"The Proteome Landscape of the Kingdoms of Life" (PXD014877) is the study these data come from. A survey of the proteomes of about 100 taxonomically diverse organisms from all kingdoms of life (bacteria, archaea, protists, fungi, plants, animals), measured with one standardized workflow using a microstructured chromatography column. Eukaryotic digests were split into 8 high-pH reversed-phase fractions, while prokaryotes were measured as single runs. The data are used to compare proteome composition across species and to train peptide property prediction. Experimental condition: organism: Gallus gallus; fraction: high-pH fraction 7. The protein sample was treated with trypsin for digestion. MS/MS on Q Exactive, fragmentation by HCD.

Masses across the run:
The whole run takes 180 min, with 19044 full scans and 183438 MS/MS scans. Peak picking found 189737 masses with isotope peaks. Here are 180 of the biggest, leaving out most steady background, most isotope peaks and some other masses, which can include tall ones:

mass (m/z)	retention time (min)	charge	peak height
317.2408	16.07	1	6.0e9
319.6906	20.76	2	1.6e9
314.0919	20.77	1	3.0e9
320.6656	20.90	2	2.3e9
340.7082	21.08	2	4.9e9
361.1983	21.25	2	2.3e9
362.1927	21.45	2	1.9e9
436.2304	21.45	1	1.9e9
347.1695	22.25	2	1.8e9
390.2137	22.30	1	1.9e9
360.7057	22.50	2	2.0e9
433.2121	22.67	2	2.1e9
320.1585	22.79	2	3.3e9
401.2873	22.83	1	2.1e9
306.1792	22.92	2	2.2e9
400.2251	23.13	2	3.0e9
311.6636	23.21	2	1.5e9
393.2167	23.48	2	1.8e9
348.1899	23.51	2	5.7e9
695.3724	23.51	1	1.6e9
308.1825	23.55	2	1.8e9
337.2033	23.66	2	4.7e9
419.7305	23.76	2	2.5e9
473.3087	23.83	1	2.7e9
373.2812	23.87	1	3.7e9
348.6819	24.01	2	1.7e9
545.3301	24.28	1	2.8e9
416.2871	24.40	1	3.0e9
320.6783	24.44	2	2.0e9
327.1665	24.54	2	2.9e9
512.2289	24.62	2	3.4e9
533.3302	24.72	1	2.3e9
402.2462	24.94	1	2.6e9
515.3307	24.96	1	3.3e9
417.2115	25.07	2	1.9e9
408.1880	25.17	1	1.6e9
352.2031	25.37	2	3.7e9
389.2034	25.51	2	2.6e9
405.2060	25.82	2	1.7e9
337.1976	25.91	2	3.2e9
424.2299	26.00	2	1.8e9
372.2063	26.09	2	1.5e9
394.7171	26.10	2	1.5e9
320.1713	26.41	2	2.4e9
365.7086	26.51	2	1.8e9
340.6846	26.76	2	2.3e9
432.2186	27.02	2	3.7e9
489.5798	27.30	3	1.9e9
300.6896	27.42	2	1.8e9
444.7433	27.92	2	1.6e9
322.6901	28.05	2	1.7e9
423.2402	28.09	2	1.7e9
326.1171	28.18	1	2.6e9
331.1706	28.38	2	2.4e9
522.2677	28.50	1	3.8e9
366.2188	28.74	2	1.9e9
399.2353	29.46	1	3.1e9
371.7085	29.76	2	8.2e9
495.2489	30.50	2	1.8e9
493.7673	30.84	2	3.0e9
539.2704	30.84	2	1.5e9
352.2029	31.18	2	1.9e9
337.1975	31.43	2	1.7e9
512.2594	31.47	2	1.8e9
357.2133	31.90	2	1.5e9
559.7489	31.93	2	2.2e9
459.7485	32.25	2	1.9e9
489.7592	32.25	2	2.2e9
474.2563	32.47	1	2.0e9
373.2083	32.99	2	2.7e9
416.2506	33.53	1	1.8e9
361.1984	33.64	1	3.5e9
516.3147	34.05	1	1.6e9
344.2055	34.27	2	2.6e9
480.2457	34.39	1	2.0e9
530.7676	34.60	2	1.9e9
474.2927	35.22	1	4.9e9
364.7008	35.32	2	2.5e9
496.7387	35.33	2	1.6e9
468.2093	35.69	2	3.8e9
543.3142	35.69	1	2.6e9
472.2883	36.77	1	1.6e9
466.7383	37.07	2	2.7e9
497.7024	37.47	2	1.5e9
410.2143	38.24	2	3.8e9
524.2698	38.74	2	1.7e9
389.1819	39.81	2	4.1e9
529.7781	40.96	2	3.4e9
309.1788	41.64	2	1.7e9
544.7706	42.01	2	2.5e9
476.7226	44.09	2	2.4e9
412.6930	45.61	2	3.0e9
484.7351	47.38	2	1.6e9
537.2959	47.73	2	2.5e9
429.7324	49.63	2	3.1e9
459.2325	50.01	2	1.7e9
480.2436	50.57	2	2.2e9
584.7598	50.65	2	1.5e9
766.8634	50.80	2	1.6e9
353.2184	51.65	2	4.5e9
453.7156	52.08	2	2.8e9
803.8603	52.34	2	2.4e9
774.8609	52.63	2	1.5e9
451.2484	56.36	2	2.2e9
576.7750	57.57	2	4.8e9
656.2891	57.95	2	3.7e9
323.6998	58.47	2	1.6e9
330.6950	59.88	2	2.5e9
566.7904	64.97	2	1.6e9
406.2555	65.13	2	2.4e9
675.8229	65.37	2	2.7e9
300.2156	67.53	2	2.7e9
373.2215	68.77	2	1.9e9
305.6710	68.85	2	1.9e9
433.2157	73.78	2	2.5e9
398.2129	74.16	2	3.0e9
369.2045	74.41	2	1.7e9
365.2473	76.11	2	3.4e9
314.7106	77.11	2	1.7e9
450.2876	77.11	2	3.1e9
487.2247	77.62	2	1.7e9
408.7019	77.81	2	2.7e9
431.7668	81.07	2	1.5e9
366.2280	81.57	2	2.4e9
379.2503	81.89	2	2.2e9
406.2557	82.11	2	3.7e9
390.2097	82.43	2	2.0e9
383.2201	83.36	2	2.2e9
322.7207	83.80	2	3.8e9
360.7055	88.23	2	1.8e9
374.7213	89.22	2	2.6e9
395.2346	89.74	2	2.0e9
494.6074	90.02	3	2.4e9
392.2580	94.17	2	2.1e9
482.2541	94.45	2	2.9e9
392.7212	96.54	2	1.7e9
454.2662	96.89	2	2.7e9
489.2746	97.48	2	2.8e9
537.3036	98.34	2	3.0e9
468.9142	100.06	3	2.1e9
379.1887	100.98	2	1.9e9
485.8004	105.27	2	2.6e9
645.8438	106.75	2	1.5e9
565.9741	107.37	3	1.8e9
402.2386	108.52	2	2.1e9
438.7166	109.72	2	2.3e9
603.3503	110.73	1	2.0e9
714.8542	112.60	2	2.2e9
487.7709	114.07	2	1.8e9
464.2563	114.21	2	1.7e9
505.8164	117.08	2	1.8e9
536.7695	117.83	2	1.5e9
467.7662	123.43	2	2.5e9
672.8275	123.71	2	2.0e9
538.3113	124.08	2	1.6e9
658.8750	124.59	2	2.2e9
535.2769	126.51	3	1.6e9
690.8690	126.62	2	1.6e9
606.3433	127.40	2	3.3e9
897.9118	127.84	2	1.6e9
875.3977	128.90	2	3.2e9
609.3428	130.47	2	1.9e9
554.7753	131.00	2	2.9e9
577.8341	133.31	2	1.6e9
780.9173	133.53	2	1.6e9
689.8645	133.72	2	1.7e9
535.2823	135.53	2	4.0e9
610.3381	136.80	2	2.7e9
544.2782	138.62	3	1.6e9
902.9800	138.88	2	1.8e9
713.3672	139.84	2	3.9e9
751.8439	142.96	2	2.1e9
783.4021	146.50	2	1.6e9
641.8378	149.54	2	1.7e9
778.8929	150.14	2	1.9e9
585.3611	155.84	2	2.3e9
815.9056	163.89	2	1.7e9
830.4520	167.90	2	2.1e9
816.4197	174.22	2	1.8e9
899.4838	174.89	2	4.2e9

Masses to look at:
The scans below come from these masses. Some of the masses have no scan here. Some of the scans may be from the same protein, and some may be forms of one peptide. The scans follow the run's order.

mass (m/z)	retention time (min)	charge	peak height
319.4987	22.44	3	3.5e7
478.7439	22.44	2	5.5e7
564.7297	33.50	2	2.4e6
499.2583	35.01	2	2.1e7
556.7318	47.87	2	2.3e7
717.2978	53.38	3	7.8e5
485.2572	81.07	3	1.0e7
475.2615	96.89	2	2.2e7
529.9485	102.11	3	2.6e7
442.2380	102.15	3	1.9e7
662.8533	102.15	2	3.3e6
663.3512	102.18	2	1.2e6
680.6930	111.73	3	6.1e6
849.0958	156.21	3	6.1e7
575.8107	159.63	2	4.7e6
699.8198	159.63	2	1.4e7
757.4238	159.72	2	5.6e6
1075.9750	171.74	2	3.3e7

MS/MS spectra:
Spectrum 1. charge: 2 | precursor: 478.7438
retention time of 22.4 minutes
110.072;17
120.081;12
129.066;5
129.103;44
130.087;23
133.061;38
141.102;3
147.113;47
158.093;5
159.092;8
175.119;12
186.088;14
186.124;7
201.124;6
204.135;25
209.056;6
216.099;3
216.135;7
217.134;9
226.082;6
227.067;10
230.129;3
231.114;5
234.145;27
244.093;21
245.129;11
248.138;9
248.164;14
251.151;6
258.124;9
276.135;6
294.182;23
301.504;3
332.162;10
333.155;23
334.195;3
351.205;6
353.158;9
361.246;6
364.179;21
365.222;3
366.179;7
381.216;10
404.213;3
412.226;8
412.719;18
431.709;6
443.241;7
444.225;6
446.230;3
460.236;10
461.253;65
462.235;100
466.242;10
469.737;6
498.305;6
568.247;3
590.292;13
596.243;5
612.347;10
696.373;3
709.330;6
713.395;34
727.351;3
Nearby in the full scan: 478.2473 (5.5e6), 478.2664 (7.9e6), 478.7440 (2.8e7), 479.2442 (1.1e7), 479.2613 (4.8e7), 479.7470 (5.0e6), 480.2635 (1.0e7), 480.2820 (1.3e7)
Peptide call: ENTNHITK [probable]
Assignments: 147.113 [y1], 129.103 [y1-H2O], 713.395 [y6], 130.087 [y1-NH3], 244.093 [b2], 110.072 [H immonium], 248.164 [y2], 227.067 [b2-NH3], 466.242 [internal TNHI], 612.347 [y5], 353.158 [internal TNH], 361.246 [y3], 469.737 [prec-H2O++], 498.305 [y4], 709.330 [b6], 226.082 [b2-H2O], 596.243 [b5], 696.373 [y6-NH3], 216.099 [a2], 568.247 [a5]

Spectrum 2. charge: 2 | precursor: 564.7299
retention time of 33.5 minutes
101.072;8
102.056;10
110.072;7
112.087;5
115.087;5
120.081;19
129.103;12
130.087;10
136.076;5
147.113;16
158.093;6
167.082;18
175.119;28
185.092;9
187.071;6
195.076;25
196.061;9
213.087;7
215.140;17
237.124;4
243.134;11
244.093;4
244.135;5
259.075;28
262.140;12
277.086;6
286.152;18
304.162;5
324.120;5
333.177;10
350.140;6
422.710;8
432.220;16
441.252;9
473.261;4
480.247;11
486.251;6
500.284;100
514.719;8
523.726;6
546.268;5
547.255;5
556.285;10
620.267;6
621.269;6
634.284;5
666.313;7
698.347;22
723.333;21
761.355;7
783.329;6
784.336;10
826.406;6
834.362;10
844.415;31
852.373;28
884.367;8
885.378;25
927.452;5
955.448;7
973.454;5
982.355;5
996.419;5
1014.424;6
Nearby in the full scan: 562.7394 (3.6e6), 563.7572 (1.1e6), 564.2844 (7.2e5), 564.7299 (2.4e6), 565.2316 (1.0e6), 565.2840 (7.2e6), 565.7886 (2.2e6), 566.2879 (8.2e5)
Peptide call: EM(ox)EGGEFADK [secure]
Protein: Nuclear speckle splicing regulatory protein 1 (NSRP1, A0A8V1ANF7)
Assignments: 852.373 [y8], 259.075 [b2-H2O], 723.333 [y7], 120.081 [F immonium], 147.113 [y1], 262.140 [y2], 129.103 [y1-H2O], 480.247 [y4], 102.056 [a1], 834.362 [y8-H2O], 333.177 [y3], 130.087 [y1-NH3], 666.313 [y6], 213.087 [b2-CH4SO], 277.086 [b2], 982.355 [b9], 244.093 [internal EGG]

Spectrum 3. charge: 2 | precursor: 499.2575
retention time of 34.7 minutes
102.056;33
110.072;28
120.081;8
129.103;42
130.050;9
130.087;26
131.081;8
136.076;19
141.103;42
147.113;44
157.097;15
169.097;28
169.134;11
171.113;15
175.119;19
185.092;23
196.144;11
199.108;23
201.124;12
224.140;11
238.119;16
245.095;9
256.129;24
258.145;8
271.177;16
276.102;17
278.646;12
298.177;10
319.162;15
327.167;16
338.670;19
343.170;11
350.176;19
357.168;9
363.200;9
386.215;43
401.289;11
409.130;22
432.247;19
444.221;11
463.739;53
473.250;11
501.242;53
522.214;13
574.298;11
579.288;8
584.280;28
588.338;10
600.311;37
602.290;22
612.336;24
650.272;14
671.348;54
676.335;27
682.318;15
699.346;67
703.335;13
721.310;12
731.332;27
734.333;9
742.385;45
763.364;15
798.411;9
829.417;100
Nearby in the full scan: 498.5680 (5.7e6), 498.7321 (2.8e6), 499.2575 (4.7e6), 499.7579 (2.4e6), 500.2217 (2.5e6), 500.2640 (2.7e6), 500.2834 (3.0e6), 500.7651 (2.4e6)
Peptide call: APSAAVN(deam)GGPR [secure]
Protein: TIAM Rac1 associated GEF 1 (TIAM1, A0A8V0Y5Z4)
Assignments: 829.417 [y9], 671.348 [y7], 463.739 [y10++], 501.242 [y5], 742.385 [y8], 386.215 [y4], 141.103 [a2], 600.311 [y6], 169.097 [b2], 256.129 [b3], 175.119 [y1], 327.167 [b4], 238.119 [b3-H2O]

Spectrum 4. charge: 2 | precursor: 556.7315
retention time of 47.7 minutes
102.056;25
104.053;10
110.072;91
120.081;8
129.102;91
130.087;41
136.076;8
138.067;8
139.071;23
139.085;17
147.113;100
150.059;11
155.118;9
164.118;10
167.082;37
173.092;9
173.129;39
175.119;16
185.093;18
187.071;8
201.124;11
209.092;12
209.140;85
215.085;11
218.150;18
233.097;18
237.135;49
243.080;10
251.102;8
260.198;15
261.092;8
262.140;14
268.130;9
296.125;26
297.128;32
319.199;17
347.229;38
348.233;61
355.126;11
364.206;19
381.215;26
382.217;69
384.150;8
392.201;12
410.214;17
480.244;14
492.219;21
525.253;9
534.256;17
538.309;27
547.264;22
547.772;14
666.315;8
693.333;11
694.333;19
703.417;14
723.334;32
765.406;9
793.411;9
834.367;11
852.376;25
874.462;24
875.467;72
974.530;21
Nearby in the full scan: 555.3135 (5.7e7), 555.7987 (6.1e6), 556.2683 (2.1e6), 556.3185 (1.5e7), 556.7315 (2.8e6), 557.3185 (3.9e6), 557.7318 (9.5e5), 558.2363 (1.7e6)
Against scan 2, this peptide measures about 16.00 Da lighter. The peaks in common include scan 2's y1, y2, y4, y6, y7 and y8. Shifted by that mass: that scan's b2 to 261.092.
Peptide call: EMEGGEFADK [secure]
Protein: Nuclear speckle splicing regulatory protein 1 (NSRP1, A0A8V1ANF7)
Assignments: 147.113 [y1], 129.102 [y1-H2O], 130.087 [y1-NH3], 723.334 [y7], 102.056 [a1], 852.376 [y8], 492.219 [y9++], 233.097 [a2], 480.244 [y4], 262.140 [y2], 834.367 [y8-H2O], 104.053 [M immonium], 243.080 [b2-H2O], 120.081 [F immonium], 261.092 [b2], 666.315 [y6]

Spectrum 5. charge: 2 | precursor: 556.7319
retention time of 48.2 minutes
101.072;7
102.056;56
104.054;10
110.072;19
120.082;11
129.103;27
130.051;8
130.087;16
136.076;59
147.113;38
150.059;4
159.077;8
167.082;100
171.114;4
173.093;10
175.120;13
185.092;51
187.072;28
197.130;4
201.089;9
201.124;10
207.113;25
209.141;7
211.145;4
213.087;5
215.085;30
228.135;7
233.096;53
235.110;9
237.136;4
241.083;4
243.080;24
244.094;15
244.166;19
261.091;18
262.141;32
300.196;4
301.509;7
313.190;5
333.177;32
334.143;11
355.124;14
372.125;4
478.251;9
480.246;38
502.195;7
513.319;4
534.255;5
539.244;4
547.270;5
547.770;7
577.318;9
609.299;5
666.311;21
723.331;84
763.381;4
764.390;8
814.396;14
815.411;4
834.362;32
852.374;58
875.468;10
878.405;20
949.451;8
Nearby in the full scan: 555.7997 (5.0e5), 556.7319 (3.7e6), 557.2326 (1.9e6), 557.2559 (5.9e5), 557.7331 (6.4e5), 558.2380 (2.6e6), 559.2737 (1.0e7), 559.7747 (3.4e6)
The same precursor as scan 4. The peaks in common include that scan's b2, y1, y2, y4, y6, y7 and y8.
Peptide call: EMEGGEFADK [secure]
Protein: Nuclear speckle splicing regulatory protein 1 (NSRP1, A0A8V1ANF7)
Assignments: 723.331 [y7], 852.374 [y8], 102.056 [a1], 233.096 [a2], 147.113 [y1], 480.246 [y4], 333.177 [y3], 834.362 [y8-H2O], 262.141 [y2], 187.072 [internal EG], 129.103 [y1-H2O], 243.080 [b2-H2O], 666.311 [y6], 261.091 [b2], 130.087 [y1-NH3], 244.094 [internal EGG], 334.143 [internal GEF], 120.082 [F immonium], 104.054 [M immonium], 159.077 [internal EG-CO], 372.125 [b3-H2O]

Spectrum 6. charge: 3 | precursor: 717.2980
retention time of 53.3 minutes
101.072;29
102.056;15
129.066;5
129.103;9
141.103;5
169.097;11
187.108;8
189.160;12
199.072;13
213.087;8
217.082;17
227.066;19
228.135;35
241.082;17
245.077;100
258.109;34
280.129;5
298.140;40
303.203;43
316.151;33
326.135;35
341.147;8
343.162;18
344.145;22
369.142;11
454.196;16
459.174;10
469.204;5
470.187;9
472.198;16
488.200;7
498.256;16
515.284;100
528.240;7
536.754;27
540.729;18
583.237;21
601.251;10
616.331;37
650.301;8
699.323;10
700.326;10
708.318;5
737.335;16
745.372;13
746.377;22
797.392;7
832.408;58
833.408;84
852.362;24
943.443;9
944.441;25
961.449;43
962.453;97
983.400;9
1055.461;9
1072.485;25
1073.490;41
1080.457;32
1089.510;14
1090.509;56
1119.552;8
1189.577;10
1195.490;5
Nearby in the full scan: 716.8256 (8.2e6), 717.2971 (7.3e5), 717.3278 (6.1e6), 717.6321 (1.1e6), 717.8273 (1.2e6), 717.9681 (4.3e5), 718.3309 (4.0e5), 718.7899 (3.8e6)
Peptide call: EEQTPNEQNPMDSSSAEEK [probable]
Protein: MHCB zinc finger protein 3 (ZNFB3, A0A8V0X6Q1)
Assignments: 1080.457 [y10], 101.072 [Q immonium], 852.362 [y8], 540.729 [y10++], 241.082 [b2-H2O], 737.335 [y7], 102.056 [a1], 369.142 [b3-H2O], 129.103 [y1-H2O], 470.187 [b4-H2O], 983.400 [y9], 650.301 [y6], 488.200 [b4]

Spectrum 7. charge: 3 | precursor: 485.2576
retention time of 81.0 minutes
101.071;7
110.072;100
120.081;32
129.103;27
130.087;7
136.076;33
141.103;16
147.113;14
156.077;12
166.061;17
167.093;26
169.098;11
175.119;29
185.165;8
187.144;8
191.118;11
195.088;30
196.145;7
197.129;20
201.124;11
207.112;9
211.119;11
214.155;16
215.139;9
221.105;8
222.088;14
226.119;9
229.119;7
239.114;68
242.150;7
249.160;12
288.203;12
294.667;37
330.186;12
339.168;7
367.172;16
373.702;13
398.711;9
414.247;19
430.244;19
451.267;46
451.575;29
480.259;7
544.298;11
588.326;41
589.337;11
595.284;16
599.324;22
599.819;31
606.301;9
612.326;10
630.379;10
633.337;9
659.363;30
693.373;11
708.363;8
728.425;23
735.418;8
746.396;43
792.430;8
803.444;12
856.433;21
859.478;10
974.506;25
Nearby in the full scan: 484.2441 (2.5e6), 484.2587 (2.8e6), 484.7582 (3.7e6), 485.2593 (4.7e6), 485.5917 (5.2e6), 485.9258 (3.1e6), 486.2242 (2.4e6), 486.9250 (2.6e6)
Peptide call: THQLDLSAHYLR [secure]
Protein: TIAM Rac1 associated GEF 1 (TIAM1, A0A8V0Y5Z4)
Assignments: 110.072 [H immonium], 239.114 [b2], 451.267 [y3], 746.396 [y6], 588.326 [y4], 294.667 [y4++], 136.076 [Y immonium], 599.819 [y10-NH3++], 659.363 [y5], 175.119 [y1], 451.575 [y11+++], 974.506 [y8], 599.324 [y10-H2O++], 430.244 [y7++], 367.172 [b3], 595.284 [b5], 214.155 [internal QL-CO], 373.702 [y6++], 288.203 [y2], 330.186 [y5++], 201.124 [internal LS], 544.298 [y9++], 211.119 [a2], 859.478 [y7], 708.363 [b6], 221.105 [b2-H2O], 229.119 [internal LD], 101.071 [Q immonium], 242.150 [internal QL], 480.259 [b4]

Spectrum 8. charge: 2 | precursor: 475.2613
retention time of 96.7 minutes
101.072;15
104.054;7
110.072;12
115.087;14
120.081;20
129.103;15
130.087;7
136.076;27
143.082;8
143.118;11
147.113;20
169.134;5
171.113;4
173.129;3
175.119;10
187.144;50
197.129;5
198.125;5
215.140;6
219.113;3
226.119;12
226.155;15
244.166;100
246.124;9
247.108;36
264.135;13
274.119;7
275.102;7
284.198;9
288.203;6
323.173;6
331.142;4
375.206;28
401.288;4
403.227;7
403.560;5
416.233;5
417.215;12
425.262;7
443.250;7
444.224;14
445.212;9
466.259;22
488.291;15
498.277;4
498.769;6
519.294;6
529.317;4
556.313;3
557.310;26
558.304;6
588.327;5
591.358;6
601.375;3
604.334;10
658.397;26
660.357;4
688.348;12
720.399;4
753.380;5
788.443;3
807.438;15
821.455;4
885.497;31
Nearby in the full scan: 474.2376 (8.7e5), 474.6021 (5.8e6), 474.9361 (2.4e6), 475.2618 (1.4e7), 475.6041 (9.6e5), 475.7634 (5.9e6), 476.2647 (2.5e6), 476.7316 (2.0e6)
Peptide call: QYGLIMPK [secure]
Protein: Nuclear speckle splicing regulatory protein 1 (NSRP1, A0A8V1ANF7)
Assignments: 244.166 [y2], 375.206 [y3], 136.076 [Y immonium], 658.397 [y6], 557.310 [b5-H2O], 466.259 [prec-H2O++], 147.113 [y1], 226.155 [y2-H2O], 129.103 [y1-H2O], 101.072 [a1], 488.291 [y4], 444.224 [b4-H2O], 264.135 [a2], 688.348 [b6-H2O], 143.118 [internal GL-CO], 284.198 [internal GLI], 445.212 [b4-NH3], 274.119 [b2-H2O], 275.102 [b2-NH3], 104.054 [M immonium], 130.087 [y1-NH3], 171.113 [internal GL], 331.142 [b3-H2O], 821.455 [y7], 601.375 [y5]
Apparently also in the isolation window: TIPPQPSLYHIR, 3+, precursor 474.60. Ions: 175.119 [y1], 215.140 [b2], 288.203 [y2], 425.262 [y3], 588.327 [y4], 788.443 [y6], 885.497 [y7]

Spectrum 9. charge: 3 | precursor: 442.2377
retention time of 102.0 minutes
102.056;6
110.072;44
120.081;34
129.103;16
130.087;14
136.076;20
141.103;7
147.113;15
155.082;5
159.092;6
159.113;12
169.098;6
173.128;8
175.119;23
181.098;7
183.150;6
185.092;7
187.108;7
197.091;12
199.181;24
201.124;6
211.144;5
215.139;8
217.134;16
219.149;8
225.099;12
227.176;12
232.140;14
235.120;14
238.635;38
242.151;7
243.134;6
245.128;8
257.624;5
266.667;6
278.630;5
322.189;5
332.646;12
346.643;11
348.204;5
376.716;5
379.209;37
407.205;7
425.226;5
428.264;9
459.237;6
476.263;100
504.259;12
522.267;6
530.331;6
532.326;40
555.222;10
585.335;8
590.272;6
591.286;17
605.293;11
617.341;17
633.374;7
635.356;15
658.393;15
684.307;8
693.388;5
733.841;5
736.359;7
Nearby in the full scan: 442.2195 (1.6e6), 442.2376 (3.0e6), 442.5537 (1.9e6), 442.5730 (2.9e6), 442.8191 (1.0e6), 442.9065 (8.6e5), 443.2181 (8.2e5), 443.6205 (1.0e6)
Peptide call: IPHSVTVDPFGR [secure]
Protein: NHL repeat-containing protein 3 (NHLRC3, A0A8V0XGW1)
Assignments: 476.263 [y4], 110.072 [H immonium], 238.635 [y4++], 379.209 [y3], 120.081 [F immonium], 175.119 [y1], 591.286 [y5], 617.341 [b6-H2O], 217.134 [internal PF-CO], 635.356 [b6], 232.140 [y2], 235.120 [internal PH], 159.113 [internal SV-CO], 225.099 [internal HS], 173.128 [internal VT-CO], 245.128 [internal PF], 187.108 [internal SV], 201.124 [internal VT], 169.098 [internal SV-H2O], 459.237 [y4-NH3], 183.150 [a2], 522.267 [internal PHSVT], 211.144 [b2], 348.204 [b3], 425.226 [b8++]

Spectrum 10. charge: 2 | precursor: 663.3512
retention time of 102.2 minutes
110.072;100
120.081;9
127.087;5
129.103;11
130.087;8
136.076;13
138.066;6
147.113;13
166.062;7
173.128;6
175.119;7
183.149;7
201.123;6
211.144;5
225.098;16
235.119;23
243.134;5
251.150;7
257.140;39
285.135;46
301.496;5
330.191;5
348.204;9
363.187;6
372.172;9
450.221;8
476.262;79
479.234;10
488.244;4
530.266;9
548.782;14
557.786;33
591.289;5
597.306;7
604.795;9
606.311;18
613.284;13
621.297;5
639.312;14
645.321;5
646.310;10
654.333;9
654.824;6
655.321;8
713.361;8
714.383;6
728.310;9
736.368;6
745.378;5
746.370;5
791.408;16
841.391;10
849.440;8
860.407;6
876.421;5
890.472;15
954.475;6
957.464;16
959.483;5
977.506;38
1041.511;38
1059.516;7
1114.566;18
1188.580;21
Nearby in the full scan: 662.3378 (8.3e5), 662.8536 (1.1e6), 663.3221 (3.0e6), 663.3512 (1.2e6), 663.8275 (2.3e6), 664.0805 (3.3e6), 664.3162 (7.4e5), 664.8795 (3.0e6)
Peptide call: IPHSVTVDPFGR at M+1 [probable]
Protein: NHL repeat-containing protein 3 (NHLRC3, A0A8V0XGW1)
Assignments: 110.072 [H immonium], 476.262 [y4], 977.506 [y9], 557.786 [y10++], 235.119 [internal PH], 606.311 [y11++], 1114.566 [y10], 791.408 [y7], 225.098 [internal HS], 890.472 [y8], 548.782 [y10-H2O++], 348.204 [b3], 120.081 [F immonium], 849.440 [b8], 183.149 [a2], 175.119 [y1], 597.306 [y11-H2O++], 201.123 [internal VT], 173.128 [internal VT-CO], 211.144 [b2], 330.191 [b3-H2O], 591.289 [y5]

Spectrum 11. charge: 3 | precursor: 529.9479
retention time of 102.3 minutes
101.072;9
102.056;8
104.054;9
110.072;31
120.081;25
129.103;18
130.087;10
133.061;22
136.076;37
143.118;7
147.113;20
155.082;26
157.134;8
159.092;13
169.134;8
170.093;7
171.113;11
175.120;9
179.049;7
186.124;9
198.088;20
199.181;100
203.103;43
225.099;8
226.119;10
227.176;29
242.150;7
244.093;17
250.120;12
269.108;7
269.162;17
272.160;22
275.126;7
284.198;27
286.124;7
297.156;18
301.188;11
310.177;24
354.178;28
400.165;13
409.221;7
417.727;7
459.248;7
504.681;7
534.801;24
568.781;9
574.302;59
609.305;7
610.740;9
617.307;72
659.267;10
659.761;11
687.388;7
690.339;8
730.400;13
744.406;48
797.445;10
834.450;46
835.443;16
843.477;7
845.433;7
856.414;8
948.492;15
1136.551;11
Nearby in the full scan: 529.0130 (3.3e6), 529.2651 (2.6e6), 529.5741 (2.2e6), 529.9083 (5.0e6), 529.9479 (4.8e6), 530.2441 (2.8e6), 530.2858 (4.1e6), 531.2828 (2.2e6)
Peptide call: AGLIM(ox)DQILHAFSR [probable]
Protein: WRKY domain-containing protein (LOC123147811, A0A3B6RL84, Triticum aestivum)
Assignments: 110.072 [H immonium], 120.081 [F immonium], 730.400 [y6], 101.072 [a2], 104.054 [M immonium], 175.120 [y1], 843.477 [y7], 409.221 [y3], 242.150 [b3]

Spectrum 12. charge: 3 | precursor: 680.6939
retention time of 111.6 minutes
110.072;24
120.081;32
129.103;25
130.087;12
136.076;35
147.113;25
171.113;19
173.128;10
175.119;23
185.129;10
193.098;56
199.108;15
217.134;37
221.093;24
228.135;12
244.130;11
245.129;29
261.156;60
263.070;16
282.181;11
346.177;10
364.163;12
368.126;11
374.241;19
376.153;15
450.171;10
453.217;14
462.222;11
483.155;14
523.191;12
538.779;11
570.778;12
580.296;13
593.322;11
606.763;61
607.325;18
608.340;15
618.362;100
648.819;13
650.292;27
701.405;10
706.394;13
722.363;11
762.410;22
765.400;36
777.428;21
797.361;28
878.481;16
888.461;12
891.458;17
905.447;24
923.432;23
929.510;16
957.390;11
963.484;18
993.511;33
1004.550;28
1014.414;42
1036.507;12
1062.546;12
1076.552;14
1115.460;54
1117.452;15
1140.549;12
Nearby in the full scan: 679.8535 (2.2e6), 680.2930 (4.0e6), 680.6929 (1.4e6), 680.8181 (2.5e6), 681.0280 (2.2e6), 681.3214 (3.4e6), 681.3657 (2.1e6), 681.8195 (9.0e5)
Peptide call: HAVWVENSIVQAVPEHPK [probable]
Protein: TIAM Rac1 associated GEF 1 (TIAM1, A0A8V0Y5Z4)
Assignments: 765.400 [y14-NH3++], 1004.550 [y9], 129.103 [y1-H2O], 147.113 [y1], 110.072 [H immonium], 923.432 [b8], 777.428 [y7], 607.325 [y5], 453.217 [b8-H2O++], 706.394 [y6], 888.461 [y8-NH3], 1036.507 [b9], 130.087 [y1-NH3], 722.363 [b6], 593.322 [b5], 462.222 [b8++]
Apparently also in the isolation window: GYM(ox)DLM(ox)PFINK, 2+, precursor 680.82. Ions: 221.093 [b2], 261.156 [y2], 368.126 [b3], 374.241 [y3], 483.155 [b4], 618.362 [y5], 878.481 [y7], 993.511 [y8], 1140.549 [y9]

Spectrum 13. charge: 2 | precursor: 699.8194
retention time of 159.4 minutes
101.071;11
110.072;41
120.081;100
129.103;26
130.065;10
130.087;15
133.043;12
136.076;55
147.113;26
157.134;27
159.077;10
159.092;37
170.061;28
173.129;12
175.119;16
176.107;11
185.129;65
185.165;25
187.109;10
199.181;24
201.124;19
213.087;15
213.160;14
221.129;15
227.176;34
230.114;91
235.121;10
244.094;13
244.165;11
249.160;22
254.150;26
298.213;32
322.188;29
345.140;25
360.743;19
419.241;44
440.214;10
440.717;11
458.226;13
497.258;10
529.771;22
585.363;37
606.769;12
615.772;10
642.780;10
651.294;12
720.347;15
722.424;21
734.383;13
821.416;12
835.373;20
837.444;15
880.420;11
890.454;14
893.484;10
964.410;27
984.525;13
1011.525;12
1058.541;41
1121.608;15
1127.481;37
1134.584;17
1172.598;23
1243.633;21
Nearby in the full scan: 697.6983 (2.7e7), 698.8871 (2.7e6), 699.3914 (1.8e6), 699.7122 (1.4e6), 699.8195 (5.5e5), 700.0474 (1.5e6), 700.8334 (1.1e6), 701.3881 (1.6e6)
Peptide call: ASIYEDWDPFR [secure]
Protein: TIAM Rac1 associated GEF 1 (TIAM1, A0A8V0Y5Z4)
Assignments: 120.081 [F immonium], 136.076 [Y immonium], 419.241 [y3], 1127.481 [y8], 159.092 [W immonium], 322.188 [y2], 964.410 [y7], 254.150 [b3-H2O], 835.373 [y6], 175.119 [y1], 720.347 [y5], 244.165 [a3], 159.077 [b2]

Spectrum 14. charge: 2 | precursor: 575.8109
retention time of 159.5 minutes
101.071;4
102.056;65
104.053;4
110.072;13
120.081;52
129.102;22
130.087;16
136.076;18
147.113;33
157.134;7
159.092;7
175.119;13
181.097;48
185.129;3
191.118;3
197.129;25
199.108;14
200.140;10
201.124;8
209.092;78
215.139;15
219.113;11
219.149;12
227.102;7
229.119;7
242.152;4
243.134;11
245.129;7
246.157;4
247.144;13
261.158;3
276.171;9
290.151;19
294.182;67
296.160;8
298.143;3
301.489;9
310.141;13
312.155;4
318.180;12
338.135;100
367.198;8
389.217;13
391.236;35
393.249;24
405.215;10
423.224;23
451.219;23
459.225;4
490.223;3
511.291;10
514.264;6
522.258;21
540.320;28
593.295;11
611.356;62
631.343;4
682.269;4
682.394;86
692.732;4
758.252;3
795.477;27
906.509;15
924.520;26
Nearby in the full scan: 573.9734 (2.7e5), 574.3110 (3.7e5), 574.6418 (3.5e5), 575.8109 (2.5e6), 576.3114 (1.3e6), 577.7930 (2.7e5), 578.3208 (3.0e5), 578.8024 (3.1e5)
Peptide call: EPELAAFVFK [secure]
Protein: TIAM Rac1 associated GEF 1 (TIAM1, A0A8V0Y5Z4)
Assignments: 338.135 [b3-H2O], 682.394 [y6], 209.092 [b2-H2O], 294.182 [y2], 102.056 [a1], 611.356 [y5], 120.081 [F immonium], 147.113 [y1], 540.320 [y4], 795.477 [y7], 924.520 [y8], 393.249 [y3], 451.219 [b4-H2O], 129.102 [y1-H2O], 522.258 [b5-H2O], 290.151 [internal AAF], 130.087 [y1-NH3], 906.509 [y8-H2O], 215.139 [internal EL-CO], 199.108 [a2], 247.144 [internal FV], 389.217 [internal AAFV], 318.180 [internal AFV], 219.149 [internal FV-CO], 243.134 [internal EL], 593.295 [b6-H2O], 219.113 [internal AF], 511.291 [y9++], 276.171 [y2-H2O], 227.102 [b2], 157.134 [internal LA-CO], 191.118 [internal AF-CO], 185.129 [internal LA]

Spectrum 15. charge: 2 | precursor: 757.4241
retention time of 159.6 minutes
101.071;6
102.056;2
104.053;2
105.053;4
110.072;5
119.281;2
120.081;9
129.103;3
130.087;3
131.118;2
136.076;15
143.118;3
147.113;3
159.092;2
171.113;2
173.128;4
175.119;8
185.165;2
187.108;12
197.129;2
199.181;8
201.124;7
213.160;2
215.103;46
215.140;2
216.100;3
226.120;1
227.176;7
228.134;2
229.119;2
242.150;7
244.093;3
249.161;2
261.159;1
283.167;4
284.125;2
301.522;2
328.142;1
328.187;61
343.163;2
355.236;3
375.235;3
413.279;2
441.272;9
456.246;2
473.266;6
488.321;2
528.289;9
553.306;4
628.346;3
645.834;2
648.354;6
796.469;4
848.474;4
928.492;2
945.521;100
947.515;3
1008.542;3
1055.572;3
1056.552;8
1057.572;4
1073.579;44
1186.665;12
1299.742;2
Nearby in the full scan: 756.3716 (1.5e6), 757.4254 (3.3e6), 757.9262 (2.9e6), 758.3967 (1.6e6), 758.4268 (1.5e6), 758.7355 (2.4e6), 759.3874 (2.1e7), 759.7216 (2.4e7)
Peptide call: DVLIQPSLC(cam)LTVR [secure]
Protein: TIAM Rac1 associated GEF 1 (TIAM1, A0A8V0Y5Z4)
Assignments: 945.521 [y8], 328.187 [b3], 215.103 [b2], 1073.579 [y9], 187.108 [a2], 1186.665 [y10], 441.272 [b4], 528.289 [y9-H2O++], 1056.552 [y9-NH3], 175.119 [y1], 199.181 [internal LI-CO], 227.176 [internal LI], 242.150 [internal IQ], 201.124 [internal SL], 101.071 [Q immonium], 473.266 [y8++], 648.354 [y5], 848.474 [y7], 173.128 [internal SL-CO], 375.235 [y3], 355.236 [internal LIQ], 1055.572 [y9-H2O], 488.321 [y4], 185.165 [internal VL-CO], 928.492 [y8-NH3], 1299.742 [y11], 213.160 [internal VL], 413.279 [a4], 197.129 [internal LT-H2O], 215.140 [internal LT], 226.120 [internal QP]

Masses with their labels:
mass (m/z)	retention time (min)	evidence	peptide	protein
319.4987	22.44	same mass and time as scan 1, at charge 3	ENTNHITK	-
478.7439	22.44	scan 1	ENTNHITK	-
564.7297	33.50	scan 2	EM(ox)EGGEFADK	NSRP1
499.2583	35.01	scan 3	APSAAVN(deam)GGPR	TIAM1
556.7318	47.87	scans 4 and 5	EMEGGEFADK	NSRP1
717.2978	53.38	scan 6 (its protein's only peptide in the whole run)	EEQTPNEQNPMDSSSAEEK	ZNFB3 (rests on one peptide)
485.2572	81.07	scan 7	THQLDLSAHYLR	TIAM1
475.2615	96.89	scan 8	QYGLIMPK	NSRP1
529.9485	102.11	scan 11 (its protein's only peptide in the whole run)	AGLIM(ox)DQILHAFSR	WRKY domain-containing protein (A0A3B6RL84) (rests on one peptide)
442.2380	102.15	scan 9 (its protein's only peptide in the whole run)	IPHSVTVDPFGR	NHLRC3 (rests on one peptide)
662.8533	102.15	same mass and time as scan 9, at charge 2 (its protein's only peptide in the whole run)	IPHSVTVDPFGR	NHLRC3 (rests on one peptide)
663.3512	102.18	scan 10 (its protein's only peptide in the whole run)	IPHSVTVDPFGR at M+1	NHLRC3 (rests on one peptide)
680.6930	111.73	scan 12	HAVWVENSIVQAVPEHPK	TIAM1
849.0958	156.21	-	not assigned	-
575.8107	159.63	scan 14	EPELAAFVFK	TIAM1
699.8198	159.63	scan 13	ASIYEDWDPFR	TIAM1
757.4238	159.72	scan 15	DVLIQPSLC(cam)LTVR	TIAM1
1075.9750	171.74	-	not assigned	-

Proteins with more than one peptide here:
- Scans 2, 4, 5 and 8: 2 peptides of Nuclear speckle splicing regulatory protein 1 (NSRP1, A0A8V1ANF7). These scans cover residues 7-14 and 130-139 of its 547 residues.
- Scans 3, 7, 12, 13, 14 and 15: 6 peptides of TIAM Rac1 associated GEF 1 (TIAM1, A0A8V0Y5Z4). These scans cover residues 264-274, 517-534, 821-832, 937-949, 1312-1321 and 1344-1354 of its 1616 residues.